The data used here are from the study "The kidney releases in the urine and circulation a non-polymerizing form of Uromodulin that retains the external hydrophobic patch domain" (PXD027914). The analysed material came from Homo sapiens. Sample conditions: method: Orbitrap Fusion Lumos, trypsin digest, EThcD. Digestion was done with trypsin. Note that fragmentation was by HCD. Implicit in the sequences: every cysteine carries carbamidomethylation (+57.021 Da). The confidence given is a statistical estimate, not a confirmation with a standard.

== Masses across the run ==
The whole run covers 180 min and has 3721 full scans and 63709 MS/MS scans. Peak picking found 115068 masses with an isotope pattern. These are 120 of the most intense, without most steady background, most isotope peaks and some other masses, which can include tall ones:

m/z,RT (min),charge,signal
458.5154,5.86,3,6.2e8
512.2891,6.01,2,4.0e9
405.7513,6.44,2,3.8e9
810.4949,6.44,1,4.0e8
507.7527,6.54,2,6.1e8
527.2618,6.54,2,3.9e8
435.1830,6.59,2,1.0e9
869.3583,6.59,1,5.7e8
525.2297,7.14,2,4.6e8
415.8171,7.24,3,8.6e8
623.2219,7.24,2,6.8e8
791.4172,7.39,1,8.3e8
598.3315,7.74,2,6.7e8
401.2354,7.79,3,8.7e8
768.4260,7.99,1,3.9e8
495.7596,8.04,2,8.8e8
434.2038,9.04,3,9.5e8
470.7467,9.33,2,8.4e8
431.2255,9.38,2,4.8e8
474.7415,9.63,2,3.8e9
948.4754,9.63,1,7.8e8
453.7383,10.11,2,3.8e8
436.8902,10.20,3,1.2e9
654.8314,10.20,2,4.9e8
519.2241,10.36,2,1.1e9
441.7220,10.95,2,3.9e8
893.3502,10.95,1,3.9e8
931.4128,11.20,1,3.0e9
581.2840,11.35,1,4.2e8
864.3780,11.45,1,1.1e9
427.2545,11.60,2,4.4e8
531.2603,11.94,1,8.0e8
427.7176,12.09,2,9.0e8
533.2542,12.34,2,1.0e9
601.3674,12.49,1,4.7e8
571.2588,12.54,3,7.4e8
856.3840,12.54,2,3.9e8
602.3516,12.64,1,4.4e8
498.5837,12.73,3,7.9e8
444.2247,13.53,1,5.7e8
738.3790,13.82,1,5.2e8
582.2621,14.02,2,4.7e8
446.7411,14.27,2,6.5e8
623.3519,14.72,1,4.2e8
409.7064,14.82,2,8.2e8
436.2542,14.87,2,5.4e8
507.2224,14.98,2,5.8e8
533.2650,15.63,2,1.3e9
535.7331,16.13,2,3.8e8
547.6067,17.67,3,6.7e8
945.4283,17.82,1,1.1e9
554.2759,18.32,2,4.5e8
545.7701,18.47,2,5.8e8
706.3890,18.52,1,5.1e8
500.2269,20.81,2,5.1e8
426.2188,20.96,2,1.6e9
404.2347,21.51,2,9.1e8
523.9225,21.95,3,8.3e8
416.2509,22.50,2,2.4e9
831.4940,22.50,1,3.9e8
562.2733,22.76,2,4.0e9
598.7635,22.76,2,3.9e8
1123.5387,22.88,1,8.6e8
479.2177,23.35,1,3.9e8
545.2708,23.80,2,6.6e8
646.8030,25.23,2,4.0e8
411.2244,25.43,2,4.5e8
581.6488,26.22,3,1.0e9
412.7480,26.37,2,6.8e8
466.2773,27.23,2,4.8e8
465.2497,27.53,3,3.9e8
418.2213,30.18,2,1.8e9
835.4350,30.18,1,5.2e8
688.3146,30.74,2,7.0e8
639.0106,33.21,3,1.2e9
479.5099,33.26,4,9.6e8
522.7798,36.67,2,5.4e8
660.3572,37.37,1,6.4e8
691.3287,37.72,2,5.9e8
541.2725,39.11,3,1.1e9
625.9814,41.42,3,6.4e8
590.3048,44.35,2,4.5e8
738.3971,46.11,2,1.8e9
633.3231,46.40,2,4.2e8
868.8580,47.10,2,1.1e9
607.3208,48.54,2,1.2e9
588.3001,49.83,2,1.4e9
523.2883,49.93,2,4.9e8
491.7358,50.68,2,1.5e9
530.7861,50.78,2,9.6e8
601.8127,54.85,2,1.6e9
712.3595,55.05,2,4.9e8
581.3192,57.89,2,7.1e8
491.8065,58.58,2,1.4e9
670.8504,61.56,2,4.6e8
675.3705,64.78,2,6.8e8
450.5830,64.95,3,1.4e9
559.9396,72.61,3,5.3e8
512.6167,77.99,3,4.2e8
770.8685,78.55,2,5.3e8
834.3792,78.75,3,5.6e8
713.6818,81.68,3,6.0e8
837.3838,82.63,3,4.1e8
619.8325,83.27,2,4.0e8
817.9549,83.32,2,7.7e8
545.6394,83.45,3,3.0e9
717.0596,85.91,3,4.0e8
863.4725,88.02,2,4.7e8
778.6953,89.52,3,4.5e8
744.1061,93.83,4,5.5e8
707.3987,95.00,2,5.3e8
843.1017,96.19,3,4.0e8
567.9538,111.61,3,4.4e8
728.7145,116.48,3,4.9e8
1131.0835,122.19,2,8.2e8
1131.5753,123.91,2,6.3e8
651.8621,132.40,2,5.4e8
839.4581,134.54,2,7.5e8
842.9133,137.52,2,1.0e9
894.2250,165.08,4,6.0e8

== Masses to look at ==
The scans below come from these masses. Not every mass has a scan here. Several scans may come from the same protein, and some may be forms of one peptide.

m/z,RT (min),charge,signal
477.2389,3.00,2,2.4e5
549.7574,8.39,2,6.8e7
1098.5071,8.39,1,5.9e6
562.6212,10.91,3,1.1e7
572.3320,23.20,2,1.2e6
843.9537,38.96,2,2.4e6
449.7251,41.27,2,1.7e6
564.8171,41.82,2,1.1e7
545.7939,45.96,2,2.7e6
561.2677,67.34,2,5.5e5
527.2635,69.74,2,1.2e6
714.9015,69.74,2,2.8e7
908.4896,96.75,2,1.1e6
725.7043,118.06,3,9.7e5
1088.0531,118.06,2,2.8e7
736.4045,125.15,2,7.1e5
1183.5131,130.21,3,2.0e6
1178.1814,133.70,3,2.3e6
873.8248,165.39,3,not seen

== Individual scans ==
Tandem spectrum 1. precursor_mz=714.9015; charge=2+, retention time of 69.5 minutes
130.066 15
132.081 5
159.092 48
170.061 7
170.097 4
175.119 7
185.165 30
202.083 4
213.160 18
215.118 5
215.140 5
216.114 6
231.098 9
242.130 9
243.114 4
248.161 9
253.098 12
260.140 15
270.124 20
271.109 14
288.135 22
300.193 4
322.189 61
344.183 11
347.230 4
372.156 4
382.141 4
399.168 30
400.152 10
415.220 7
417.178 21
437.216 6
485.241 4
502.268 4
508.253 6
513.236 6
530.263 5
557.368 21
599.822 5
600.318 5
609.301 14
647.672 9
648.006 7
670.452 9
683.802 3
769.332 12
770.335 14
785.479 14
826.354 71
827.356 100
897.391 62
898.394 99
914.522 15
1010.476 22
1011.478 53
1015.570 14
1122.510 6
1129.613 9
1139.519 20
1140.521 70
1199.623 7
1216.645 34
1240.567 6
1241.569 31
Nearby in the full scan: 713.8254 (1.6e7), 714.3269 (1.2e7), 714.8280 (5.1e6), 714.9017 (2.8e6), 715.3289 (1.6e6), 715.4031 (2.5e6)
Sequence: VLSNTEDLPLVTK, 99%
Fragment annotation: y11 at 1216.645, a2 at 185.165, y5 at 557.368, b2 at 213.160, y8 at 914.522, y7 at 785.479, y9 at 1015.570, y2 at 248.161, y10 at 1129.613, y6 at 670.452, y11-NH3 at 1199.623, y11-NH3++ at 600.318, y11-H2O++ at 599.822, b3 at 300.193, y3 at 347.230
Probable second peptide in the scan: WTELAGCTADFR, 2+, precursor 713.83. Ions: y1 at 175.119, b2 at 288.135, y2 at 322.189, b3 at 417.178, y3 at 437.216, y4 at 508.253, b4 at 530.263, y5 at 609.301, y6 at 769.332, y7 at 826.354, y8 at 897.391, y9 at 1010.476, y10 at 1139.519, y11 at 1240.567

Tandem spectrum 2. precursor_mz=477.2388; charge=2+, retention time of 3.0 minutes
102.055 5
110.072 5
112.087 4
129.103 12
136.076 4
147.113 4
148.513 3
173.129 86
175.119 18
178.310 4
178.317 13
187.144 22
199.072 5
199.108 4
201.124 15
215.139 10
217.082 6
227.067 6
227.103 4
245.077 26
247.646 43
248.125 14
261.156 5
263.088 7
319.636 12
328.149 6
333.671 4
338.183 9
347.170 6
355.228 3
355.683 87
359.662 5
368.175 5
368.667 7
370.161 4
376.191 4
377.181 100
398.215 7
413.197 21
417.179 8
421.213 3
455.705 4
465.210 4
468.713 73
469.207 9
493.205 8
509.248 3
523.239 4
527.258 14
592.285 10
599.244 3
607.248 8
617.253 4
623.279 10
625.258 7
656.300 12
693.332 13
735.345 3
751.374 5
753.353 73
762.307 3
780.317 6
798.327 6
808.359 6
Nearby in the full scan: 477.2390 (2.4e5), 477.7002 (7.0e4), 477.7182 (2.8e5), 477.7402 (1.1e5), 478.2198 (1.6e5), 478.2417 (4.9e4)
Sequence: SLPEEHNK, 99%
Fragment annotation: y6++ at 377.181, a2 at 173.129, y6 at 753.353, b2 at 201.124, y4 at 527.258, y5 at 656.300, y1-H2O at 129.103, int(PEEH) at 493.205, int(PEEHN) at 607.248, y3 at 398.215, y6-NH3++ at 368.667, y6-H2O++ at 368.175, y2 at 261.156, imm(H) at 110.072, imm(E) at 102.055, y1 at 147.113, y6-H2O at 735.345, y4-H2O at 509.248

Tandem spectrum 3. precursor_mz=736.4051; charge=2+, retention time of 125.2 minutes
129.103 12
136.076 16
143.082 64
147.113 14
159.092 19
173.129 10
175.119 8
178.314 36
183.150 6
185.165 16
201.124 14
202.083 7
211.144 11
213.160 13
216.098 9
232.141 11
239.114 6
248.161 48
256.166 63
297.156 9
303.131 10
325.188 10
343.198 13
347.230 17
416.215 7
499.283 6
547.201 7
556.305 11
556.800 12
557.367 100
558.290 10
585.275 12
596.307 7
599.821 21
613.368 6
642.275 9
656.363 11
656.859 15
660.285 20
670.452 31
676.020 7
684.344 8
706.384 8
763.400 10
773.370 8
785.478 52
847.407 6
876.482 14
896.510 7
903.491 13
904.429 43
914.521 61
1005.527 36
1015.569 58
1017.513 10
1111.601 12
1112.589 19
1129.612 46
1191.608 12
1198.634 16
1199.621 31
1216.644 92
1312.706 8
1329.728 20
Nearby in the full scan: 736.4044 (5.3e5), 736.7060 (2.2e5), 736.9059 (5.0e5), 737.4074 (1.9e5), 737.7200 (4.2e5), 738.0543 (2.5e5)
Against scan 1, this peptide measures about 43.01 Da heavier. Shared peaks include scan 1's y3, y5, y6, y7, y8, y9, y10 and y11. Moved by the same mass: scan 1's b2 to 256.166, b3 to 343.198.
Sequence: (+43.01)-VLSNTEDLPLVTK, 85%
Fragment annotation: y5 at 557.367, y11 at 1216.644, b1 at 143.082, b2 at 256.166, y8 at 914.521, y9 at 1015.569, y7 at 785.478, y2 at 248.161, y10 at 1129.612, y6 at 670.452, y11-NH3 at 1199.621, y11-H2O++ at 599.821, y12 at 1329.728, y10-NH3 at 1112.589, y3 at 347.230, int(LV-CO) at 185.165, y11-H2O at 1198.634, y12-NH3++ at 656.859, int(LS) at 201.124, y1 at 147.113, int(LV) at 213.160, b3 at 343.198, y10-NH3++ at 556.800, y10-H2O at 1111.601, y1-H2O at 129.103, y12-H2O++ at 656.363, int(LP) at 211.144, y10-H2O++ at 556.305, b5 at 558.290, int(SNT) at 303.131, b3-H2O at 325.188, int(LS-CO) at 173.129, int(NT) at 216.098, y12-NH3 at 1312.706, y8-H2O at 896.510, int(SN) at 202.083, int(LSNT) at 416.215, int(LP-CO) at 183.150, y9-H2O++ at 499.283

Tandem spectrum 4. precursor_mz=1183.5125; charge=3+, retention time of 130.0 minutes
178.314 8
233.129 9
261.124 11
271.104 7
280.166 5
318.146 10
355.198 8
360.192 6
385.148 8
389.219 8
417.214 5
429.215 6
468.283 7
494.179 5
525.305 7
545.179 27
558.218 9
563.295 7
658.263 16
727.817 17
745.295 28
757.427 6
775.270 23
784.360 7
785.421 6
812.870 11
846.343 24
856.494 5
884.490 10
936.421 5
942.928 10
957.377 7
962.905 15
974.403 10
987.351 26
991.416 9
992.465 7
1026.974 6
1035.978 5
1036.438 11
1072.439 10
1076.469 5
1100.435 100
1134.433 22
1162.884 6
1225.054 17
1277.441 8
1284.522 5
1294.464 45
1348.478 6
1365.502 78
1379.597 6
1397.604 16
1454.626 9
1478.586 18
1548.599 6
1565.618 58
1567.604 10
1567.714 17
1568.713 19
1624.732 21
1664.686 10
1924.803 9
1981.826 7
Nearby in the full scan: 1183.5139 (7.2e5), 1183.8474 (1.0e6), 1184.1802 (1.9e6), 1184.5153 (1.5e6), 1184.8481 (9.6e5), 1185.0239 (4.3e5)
Sequence: M(+15.99)CHIGCPDIPSLGLGPYVSIACCQTSLCNHD, 99%
Fragment annotation: b9 at 1100.435, y11 at 1365.502, y13 at 1565.618, y10 at 1294.464, y6 at 745.295, y4 at 545.179, b8 at 987.351, y7 at 846.343, b6 at 775.270, y9 at 1134.433, b15 at 1624.732, b14 iso1 at 1568.713, y12 at 1478.586, b14 at 1567.714, y22++ at 1225.054, b13++ at 727.817, y5 at 658.263, b12 at 1397.604, y16++ at 962.905, b9-CH4SO at 1036.438, b15++ at 812.870, int(PY) at 261.124, y8 at 974.403, int(GPY) at 318.146, b17++ at 942.928, y14 at 1664.686, a9 at 1072.439, y17++ at 991.416, b4 at 558.218, int(PY-CO) at 233.129, b13 at 1454.626, y16 at 1924.803, int(PSLG) at 355.198, y3 at 385.148, y10-NH3 at 1277.441, int(PSLGL) at 468.283, y2 at 271.104, int(PSLGLG) at 525.305, y17 at 1981.826, b18++ at 992.465, y8-NH3 at 957.377, b14++ at 784.360, int(PYV) at 360.192, b19-H2O++ at 1026.974, y11-NH3 at 1348.478, y13-NH3 at 1548.599, b12-H2O at 1379.597, b8++ at 494.179, int(GPYV) at 417.214, b11 at 1284.522, y19++ at 1076.469, b19++ at 1035.978

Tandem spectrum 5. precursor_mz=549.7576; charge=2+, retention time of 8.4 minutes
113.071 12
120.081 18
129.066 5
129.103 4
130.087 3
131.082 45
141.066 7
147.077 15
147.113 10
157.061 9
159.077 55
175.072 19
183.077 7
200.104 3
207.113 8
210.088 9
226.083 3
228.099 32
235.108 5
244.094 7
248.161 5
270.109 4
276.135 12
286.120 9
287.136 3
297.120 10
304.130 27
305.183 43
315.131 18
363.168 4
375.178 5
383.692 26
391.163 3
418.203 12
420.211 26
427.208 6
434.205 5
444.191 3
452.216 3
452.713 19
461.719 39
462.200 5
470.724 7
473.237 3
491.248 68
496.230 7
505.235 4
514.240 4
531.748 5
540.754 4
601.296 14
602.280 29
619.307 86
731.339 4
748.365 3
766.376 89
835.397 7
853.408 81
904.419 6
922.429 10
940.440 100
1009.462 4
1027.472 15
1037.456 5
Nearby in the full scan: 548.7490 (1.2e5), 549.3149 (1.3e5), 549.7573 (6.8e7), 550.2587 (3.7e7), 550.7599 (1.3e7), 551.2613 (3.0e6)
Sequence: ASSSFQAN(+0.98)GTK, 99%
Fragment annotation: y9 at 940.440, y7 at 766.376, y6 at 619.307, y8 at 853.408, y5 at 491.248, b2 at 159.077, a2 at 131.082, y3 at 305.183, y9-H2O++ at 461.719, b3-H2O at 228.099, y6-NH3 at 602.280, y7++ at 383.692, y4 at 420.211, int(SS) at 175.072, b4-H2O at 315.131, imm(F) at 120.081, y10 at 1027.472, int(SS-CO) at 147.077, y6-H2O at 601.296, int(FQ) at 276.135, y8-H2O++ at 418.203, y1 at 147.113, y9-H2O at 922.429, int(SS-H2O) at 157.061, int(SF-CO) at 207.113, y8-H2O at 835.397, y9++ at 470.724, b2-H2O at 141.066, int(AN(+0.98)G) at 244.094, y8++ at 427.208, int(SF) at 235.108, y7-NH3++ at 375.178, int(SFQA) at 434.205, y2 at 248.161, b5-H2O at 462.200, y1-H2O at 129.103, y10-H2O++ at 505.235, prec-H2O++ at 540.754, int(SFQ) at 363.168, y10-H2O at 1009.462, y10++ at 514.240, int(QA) at 200.104, y5-H2O at 473.237, y7-H2O at 748.365, y1-NH3 at 130.087

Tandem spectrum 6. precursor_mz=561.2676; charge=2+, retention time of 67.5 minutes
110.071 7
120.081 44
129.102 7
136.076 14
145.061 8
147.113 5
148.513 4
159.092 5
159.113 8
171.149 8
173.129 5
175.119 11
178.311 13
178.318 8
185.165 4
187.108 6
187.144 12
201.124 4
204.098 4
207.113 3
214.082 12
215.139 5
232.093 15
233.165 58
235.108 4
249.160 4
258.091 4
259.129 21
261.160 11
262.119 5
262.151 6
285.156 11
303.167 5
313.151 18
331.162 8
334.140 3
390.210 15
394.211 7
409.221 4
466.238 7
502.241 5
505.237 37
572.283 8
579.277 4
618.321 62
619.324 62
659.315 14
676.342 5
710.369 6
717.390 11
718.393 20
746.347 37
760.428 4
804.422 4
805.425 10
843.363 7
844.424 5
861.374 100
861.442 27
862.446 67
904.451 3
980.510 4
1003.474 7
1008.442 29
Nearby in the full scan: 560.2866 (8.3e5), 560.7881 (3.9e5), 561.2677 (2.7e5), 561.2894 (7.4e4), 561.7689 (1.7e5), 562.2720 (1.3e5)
Sequence: LFDSSYSFR, 99%
Fragment annotation: y7 at 861.374, a2 at 233.165, imm(F) at 120.081, y6 at 746.347, y8 at 1008.442, imm(Y) at 136.076, y5 at 659.315, b2 at 261.160, y1 at 175.119, y4 at 572.283, y7-H2O at 843.363, y3 at 409.221

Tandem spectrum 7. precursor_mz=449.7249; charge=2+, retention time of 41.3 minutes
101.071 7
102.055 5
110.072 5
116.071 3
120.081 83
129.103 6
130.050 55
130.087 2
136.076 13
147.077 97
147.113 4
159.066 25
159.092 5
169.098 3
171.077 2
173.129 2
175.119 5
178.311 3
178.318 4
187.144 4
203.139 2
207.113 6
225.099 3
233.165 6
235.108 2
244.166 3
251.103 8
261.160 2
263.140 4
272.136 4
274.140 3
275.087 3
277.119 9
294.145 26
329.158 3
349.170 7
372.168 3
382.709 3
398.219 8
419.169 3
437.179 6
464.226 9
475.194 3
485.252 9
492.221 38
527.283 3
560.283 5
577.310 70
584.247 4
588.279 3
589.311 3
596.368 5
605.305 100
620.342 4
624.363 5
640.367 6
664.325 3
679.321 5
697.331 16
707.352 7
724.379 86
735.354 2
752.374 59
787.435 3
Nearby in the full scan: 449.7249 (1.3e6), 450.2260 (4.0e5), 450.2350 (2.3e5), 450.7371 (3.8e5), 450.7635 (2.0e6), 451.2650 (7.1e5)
Sequence: RDGYLFQ, 95%
Fragment annotation: b5 at 605.305, y1 at 147.077, a6 at 724.379, imm(F) at 120.081, a5 at 577.310, b6 at 752.374, y1-NH3 at 130.050, b4 at 492.221, y2 at 294.145, imm(Y) at 136.076, y2-NH3 at 277.119, a4 at 464.226, imm(Q) at 101.071, int(LF-CO) at 233.165, b2 at 272.136, b5-NH3 at 588.279, b3 at 329.158, b4-NH3 at 475.194, b6-NH3 at 735.354, int(LF) at 261.160

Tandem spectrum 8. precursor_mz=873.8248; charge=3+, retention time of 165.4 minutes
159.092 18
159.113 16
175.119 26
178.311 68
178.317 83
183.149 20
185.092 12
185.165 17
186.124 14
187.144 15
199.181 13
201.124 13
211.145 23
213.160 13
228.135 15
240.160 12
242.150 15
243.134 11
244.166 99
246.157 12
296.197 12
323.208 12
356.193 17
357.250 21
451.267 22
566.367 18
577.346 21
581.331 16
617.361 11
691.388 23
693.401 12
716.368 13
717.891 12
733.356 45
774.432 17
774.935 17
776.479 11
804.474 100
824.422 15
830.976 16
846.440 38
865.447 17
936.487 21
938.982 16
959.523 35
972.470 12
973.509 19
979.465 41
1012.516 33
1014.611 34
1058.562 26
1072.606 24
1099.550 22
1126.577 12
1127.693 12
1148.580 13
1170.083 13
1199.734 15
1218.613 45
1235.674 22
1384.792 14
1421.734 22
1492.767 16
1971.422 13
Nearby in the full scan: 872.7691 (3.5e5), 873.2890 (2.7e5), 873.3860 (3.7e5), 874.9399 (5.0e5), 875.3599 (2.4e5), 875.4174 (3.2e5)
Sequence: ALHAAIGGIPLLAGEYIILCSEIPK, 99%
Fragment annotation: b9 at 804.474, y2 at 244.166, y6 at 733.356, y7 at 846.440, y8 at 959.523, b11 at 1014.611, y9 at 1072.606, b8 at 691.388, b10++ at 451.267, y12 at 1421.734, y10 at 1235.674, b6 at 577.346, y3 at 357.250, b16++ iso1 at 774.935, b16++ at 774.432, b17++ at 830.976, int(PLLAGE) at 581.331, y13 at 1492.767, int(AIG) at 242.150, int(IGG) at 228.135, b15 at 1384.792, b12 at 1127.693, a9 at 776.479

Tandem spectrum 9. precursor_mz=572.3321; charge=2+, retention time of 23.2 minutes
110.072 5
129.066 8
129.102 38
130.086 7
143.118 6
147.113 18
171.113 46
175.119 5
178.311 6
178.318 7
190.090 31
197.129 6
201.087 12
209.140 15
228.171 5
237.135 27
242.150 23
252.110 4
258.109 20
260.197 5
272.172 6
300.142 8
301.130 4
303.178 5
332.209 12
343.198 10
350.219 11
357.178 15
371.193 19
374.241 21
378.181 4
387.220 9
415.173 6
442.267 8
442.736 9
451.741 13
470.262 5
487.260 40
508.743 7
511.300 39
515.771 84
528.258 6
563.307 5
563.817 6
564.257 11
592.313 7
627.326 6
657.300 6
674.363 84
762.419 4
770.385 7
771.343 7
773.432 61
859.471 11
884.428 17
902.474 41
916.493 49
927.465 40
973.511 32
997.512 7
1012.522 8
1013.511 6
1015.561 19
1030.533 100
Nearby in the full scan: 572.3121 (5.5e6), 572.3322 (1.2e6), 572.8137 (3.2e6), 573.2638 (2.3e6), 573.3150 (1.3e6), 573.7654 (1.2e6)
Sequence: KVGPGLTLCAK, 90%
Fragment annotation: y9 at 916.493, y1-H2O at 129.102, y10 at 1015.561, y1 at 147.113, y8 at 859.471, y1-NH3 at 130.086, y5 at 592.313, prec-NH3++ at 563.817, b2 at 228.171, y7 at 762.419, y3 at 378.181

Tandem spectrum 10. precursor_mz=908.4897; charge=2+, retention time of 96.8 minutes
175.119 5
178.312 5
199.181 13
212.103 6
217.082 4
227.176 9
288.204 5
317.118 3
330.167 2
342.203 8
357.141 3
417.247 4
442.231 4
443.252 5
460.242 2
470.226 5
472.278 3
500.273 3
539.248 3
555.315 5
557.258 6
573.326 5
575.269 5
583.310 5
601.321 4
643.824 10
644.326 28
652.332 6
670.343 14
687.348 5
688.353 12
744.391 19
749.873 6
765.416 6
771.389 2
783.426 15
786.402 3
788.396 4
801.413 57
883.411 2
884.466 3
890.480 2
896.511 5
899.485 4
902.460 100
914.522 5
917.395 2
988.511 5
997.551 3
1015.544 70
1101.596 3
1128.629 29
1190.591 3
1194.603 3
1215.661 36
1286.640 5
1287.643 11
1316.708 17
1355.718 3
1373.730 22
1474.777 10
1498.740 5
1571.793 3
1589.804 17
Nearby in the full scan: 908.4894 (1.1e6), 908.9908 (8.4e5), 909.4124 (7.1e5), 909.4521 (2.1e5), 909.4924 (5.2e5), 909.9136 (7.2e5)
Sequence: ILDTGTSLITGPTEEIR, 99%
Fragment annotation: y8 at 902.460, y9 at 1015.544, y7 at 801.413, y11 at 1215.661, y10 at 1128.629, y13 at 1373.730, y6 at 744.391, y12 at 1316.708, y15 at 1589.804, b8-H2O at 783.426, b7-H2O at 670.343, a2 at 199.181, b7 at 688.353, y14 at 1474.777, b2 at 227.176, b3 at 342.203, y2 at 288.204, y1 at 175.119, b9 at 914.522, b9-H2O at 896.511, a6 at 573.326, b6-H2O at 583.310, b4 at 443.252, y3 at 417.247, b6 at 601.321, prec-H2O++ at 899.485, int(DT) at 217.082, b5 at 500.273, y13-H2O at 1355.718, b10-H2O at 997.551, y15-H2O at 1571.793, a5 at 472.278, y15-H2O++ at 786.402, int(LDT) at 330.167

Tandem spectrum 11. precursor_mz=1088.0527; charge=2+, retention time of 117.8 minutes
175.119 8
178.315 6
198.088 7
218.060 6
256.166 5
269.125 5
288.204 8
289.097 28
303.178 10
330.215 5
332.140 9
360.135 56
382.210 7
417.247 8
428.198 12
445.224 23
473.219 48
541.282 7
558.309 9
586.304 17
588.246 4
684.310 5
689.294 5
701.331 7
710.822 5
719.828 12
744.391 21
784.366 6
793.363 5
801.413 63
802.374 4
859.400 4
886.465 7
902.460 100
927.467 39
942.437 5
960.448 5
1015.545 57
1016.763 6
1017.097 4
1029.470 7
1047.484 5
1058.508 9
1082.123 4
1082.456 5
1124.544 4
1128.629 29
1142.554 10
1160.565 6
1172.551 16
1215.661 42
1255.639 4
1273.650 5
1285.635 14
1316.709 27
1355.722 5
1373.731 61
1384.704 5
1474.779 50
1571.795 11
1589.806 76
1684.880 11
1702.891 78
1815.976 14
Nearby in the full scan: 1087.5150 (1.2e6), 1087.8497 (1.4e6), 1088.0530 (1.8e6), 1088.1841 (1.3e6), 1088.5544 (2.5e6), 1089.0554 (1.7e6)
Against scan 10, the neutral mass is about 359.13 Da heavier. Shared peaks include scan 10's y8, y9, y10, y11, y12, y13, y14 and y15. Shifted by that mass: scan 10's b2 to 586.304 (b6 here), b3 to 701.331 (b7 here), b4 to 802.374 (b8 here), b5 to 859.400 (b9 here), b6 to 960.448 (b10 here).
Sequence: GCAAILDTGTSLITGPTEEIR, 99%
Fragment annotation: y8 at 902.460, y16 at 1702.891, y15 at 1589.806, y7 at 801.413, y13 at 1373.731, y9 at 1015.545, b4 at 360.135, y14 at 1474.779, b5 at 473.219, y11 at 1215.661, y10 at 1128.629, b3 at 289.097, y12 at 1316.709, a5 at 445.224, y6 at 744.391, b6 at 586.304, y17 at 1815.976, y15-H2O at 1571.795, y16-H2O at 1684.880, b12-H2O at 1142.554, a6 at 558.309, a4 at 332.140, y1 at 175.119, y2 at 288.204, y3 at 417.247, b11-H2O at 1029.470, b7 at 701.331, b12 at 1160.565, b8-H2O at 784.366, b2 at 218.060, b11 at 1047.484, b10 at 960.448, b13 at 1273.650, int(AAI) at 256.166, b10-H2O at 942.437, y13-H2O at 1355.722, b8 at 802.374, b9 at 859.400, b13-H2O at 1255.639

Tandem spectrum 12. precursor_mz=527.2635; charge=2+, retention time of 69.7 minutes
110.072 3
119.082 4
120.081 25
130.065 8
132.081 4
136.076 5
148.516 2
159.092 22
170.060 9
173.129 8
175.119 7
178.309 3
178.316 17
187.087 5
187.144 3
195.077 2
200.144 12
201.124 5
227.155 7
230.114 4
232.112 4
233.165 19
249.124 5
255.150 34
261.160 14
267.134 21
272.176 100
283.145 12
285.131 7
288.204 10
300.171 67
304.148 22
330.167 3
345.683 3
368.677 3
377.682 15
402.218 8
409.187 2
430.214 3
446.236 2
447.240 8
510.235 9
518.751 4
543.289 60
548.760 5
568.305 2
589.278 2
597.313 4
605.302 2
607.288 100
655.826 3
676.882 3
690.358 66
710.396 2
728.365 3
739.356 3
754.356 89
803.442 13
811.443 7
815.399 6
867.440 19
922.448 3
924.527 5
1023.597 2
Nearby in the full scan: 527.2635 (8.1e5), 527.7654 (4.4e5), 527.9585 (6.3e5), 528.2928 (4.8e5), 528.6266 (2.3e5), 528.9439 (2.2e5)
Sequence: WLFPTSM(+15.99)R, 99%
Fragment annotation: y5 at 607.288, a2 at 272.176, y6 at 754.356, b2 at 300.171, y6-CH4SO at 690.358, y5-CH4SO at 543.289, imm(F) at 120.081, imm(W) at 159.092, y5++ at 304.148, y7 at 867.440, int(LF-CO) at 233.165, y6++ at 377.682, int(LF) at 261.160, y7-CH4SO at 803.442, y4 at 510.235, b3 at 447.240, y1 at 175.119, prec-NH3++ at 518.751, y6-H2O++ at 368.677, y6-CH4SO++ at 345.683, y4-CH4SO at 446.236, y3 at 409.187, y5-H2O at 589.278
Probable second peptide in the scan: TQSIEVLTLHGDIR, 3+, precursor 527.96. Ions: b2 at 230.114, y2 at 288.204, y5 at 597.313, y6 at 710.396, y7 at 811.443, y8 at 924.527, y9 at 1023.597

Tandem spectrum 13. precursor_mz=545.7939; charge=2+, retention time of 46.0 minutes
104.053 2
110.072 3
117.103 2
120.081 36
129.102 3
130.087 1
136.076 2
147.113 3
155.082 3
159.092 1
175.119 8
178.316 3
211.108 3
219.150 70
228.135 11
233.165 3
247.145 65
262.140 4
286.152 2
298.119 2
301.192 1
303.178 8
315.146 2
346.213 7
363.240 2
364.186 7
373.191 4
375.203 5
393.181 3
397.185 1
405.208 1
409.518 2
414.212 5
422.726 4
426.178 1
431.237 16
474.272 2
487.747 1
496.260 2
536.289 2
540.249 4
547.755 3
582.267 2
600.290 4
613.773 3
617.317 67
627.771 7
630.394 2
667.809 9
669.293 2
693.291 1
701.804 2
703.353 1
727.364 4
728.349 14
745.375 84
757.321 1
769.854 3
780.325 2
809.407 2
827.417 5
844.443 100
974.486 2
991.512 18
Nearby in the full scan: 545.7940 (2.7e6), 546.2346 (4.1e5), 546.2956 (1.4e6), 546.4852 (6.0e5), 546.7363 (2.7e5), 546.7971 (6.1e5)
Sequence: VFVQWQQR, 99%
Fragment annotation: y6 at 844.443, y5 at 745.375, a2 at 219.150, y4 at 617.317, b2 at 247.145, imm(F) at 120.081, y7 at 991.512, y3 at 431.237, y5-NH3 at 728.349, int(VQ) at 228.135, y1 at 175.119, y2 at 303.178, b3 at 346.213, y3-NH3 at 414.212, y6-NH3 at 827.417, int(FVQ) at 375.203, y5++ at 373.191, y4-NH3 at 600.290, y6++ at 422.726, y2-NH3 at 286.152, int(QW) at 315.146, y7++ at 496.260, b4 at 474.272, y7-NH3 at 974.486, imm(W) at 159.092, y7-NH3++ at 487.747

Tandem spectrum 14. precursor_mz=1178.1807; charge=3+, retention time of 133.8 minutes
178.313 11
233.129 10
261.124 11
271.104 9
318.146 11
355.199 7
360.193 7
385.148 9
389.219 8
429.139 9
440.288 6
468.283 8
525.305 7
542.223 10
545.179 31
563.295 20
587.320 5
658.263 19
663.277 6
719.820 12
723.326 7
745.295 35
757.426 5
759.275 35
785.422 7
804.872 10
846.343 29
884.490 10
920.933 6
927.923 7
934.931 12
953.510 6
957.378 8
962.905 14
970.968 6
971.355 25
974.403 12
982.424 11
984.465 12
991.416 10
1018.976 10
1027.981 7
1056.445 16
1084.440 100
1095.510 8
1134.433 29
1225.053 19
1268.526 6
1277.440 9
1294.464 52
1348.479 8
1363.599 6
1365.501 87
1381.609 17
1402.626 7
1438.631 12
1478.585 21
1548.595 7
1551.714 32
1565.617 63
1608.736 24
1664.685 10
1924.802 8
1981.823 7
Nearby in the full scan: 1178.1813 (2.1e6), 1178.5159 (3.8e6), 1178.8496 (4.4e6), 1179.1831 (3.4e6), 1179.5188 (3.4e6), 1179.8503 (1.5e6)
Compared with scan 4, the neutral mass is about 16.00 Da lighter. Recurring here: scan 4's y12, y13, y14, y16, y16++, y17, y17++ and y22++. Moved by the same mass: scan 4's b4 to 542.223, b6 to 759.275, b8 to 971.355, b9 to 1084.440, b11 to 1268.526.
Sequence: MCHIGCPDIPSLGLGPYVSIACCQTSLCNHD, 99%
Fragment annotation: b9 at 1084.440, y11 at 1365.501, y13 at 1565.617, y10 at 1294.464, y6 at 745.295, b6 at 759.275, b14 at 1551.714, y4 at 545.179, y9 at 1134.433, y7 at 846.343, b8 at 971.355, b15 at 1608.736, y12 at 1478.585, y22++ at 1225.053, y5 at 658.263, b12 at 1381.609, a9 at 1056.445, y16++ at 962.905, y8 at 974.403, b13 at 1438.631, b17++ at 934.931, b18++ at 984.465, b13++ at 719.820, int(GPY) at 318.146, int(PY) at 261.124, b4 at 542.223, int(PY-CO) at 233.129, y17++ at 991.416, y14 at 1664.685, b19-H2O++ at 1018.976, b15++ at 804.872, y10-NH3 at 1277.440, b3 at 429.139, y3 at 385.148, y2 at 271.104, y11-NH3 at 1348.479, y8-NH3 at 957.378, int(PSLGL) at 468.283, y16 at 1924.802, b19++ at 1027.981, int(PYV) at 360.193, int(PSLG) at 355.199, int(PSLGLG) at 525.305, y13-NH3 at 1548.595, y17 at 1981.823, b11 at 1268.526, b12-H2O at 1363.599

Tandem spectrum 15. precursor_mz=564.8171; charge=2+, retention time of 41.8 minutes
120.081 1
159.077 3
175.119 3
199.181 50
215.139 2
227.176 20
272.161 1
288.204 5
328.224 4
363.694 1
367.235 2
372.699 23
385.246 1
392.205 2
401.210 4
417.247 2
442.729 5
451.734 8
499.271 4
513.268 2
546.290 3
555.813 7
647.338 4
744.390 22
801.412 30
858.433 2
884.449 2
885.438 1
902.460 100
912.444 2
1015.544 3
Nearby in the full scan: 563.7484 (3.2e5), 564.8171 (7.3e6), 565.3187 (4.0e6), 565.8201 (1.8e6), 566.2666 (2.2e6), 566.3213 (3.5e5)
Compared with scan 10, this peptide measures about 687.35 Da lighter. The peaks in common include scan 10's b2, y1, y2, y3, y6, y7, y8 and y9.
Sequence: LITGPTEEIR, 99%
Fragment annotation: y8 at 902.460, a2 at 199.181, y7 at 801.412, y6++ at 372.699, y6 at 744.390, b2 at 227.176, y8++ at 451.734, prec-H2O++ at 555.813, y8-H2O++ at 442.729, y2 at 288.204, y5 at 647.338, y7++ at 401.210, y9-H2O++ at 499.271, b3 at 328.224, y4 at 546.290, y9 at 1015.544, y1 at 175.119, int(TG) at 159.077, y3 at 417.247, y8-H2O at 884.449, int(IT) at 215.139, y7-H2O++ at 392.205, b4-H2O at 367.235, y8-NH3 at 885.438, y6-H2O++ at 363.694, int(ITG) at 272.161, b4 at 385.246

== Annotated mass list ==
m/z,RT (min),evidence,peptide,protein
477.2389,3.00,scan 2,SLPEEHNK,LBP
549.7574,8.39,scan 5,ASSSFQAN(+0.98)GTK,NAPSA
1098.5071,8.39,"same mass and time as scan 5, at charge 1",ASSSFQAN(+0.98)GTK,NAPSA
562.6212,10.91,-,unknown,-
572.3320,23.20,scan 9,KVGPGLTLCAK,NAPSA
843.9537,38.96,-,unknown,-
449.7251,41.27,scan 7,RDGYLFQ,HRG
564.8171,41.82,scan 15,LITGPTEEIR,NAPSA
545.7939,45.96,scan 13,VFVQWQQR,-
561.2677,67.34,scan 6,LFDSSYSFR,PPT2
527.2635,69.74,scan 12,WLFPTSM(+15.99)R,PPT2
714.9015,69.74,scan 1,VLSNTEDLPLVTK,SLURP2 (or a close relative)
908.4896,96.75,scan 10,ILDTGTSLITGPTEEIR,NAPSA
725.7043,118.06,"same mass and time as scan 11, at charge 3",GCAAILDTGTSLITGPTEEIR,NAPSA
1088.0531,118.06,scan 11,GCAAILDTGTSLITGPTEEIR,NAPSA
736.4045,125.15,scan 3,(+43.01)-VLSNTEDLPLVTK,SLURP2 (or a close relative)
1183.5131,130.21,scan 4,M(+15.99)CHIGCPDIPSLGLGPYVSIACCQTSLCNHD,SLURP2 (or a close relative)
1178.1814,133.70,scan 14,MCHIGCPDIPSLGLGPYVSIACCQTSLCNHD,SLURP2 (or a close relative)
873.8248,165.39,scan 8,ALHAAIGGIPLLAGEYIILCSEIPK,NAPSA

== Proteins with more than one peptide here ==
- Scans 1, 3, 4 and 14: 2 peptides of Secreted Ly-6/uPAR domain-containing protein 2 (SLURP2, P0DP57). These scans cover residues 54-97 of its 97 residues. Each could also come from a close relative.
- Scans 5, 8, 9, 10, 11 and 15: 6 peptides of Napsin-A (NAPSA, O96009). These scans cover residues 126-136 and 266-322 of its 420 residues.
- Scans 6 and 12: 2 peptides of Lysosomal thioesterase PPT2 (PPT2, Q9UMR5). These scans cover residues 45-53 and 151-158 of its 302 residues.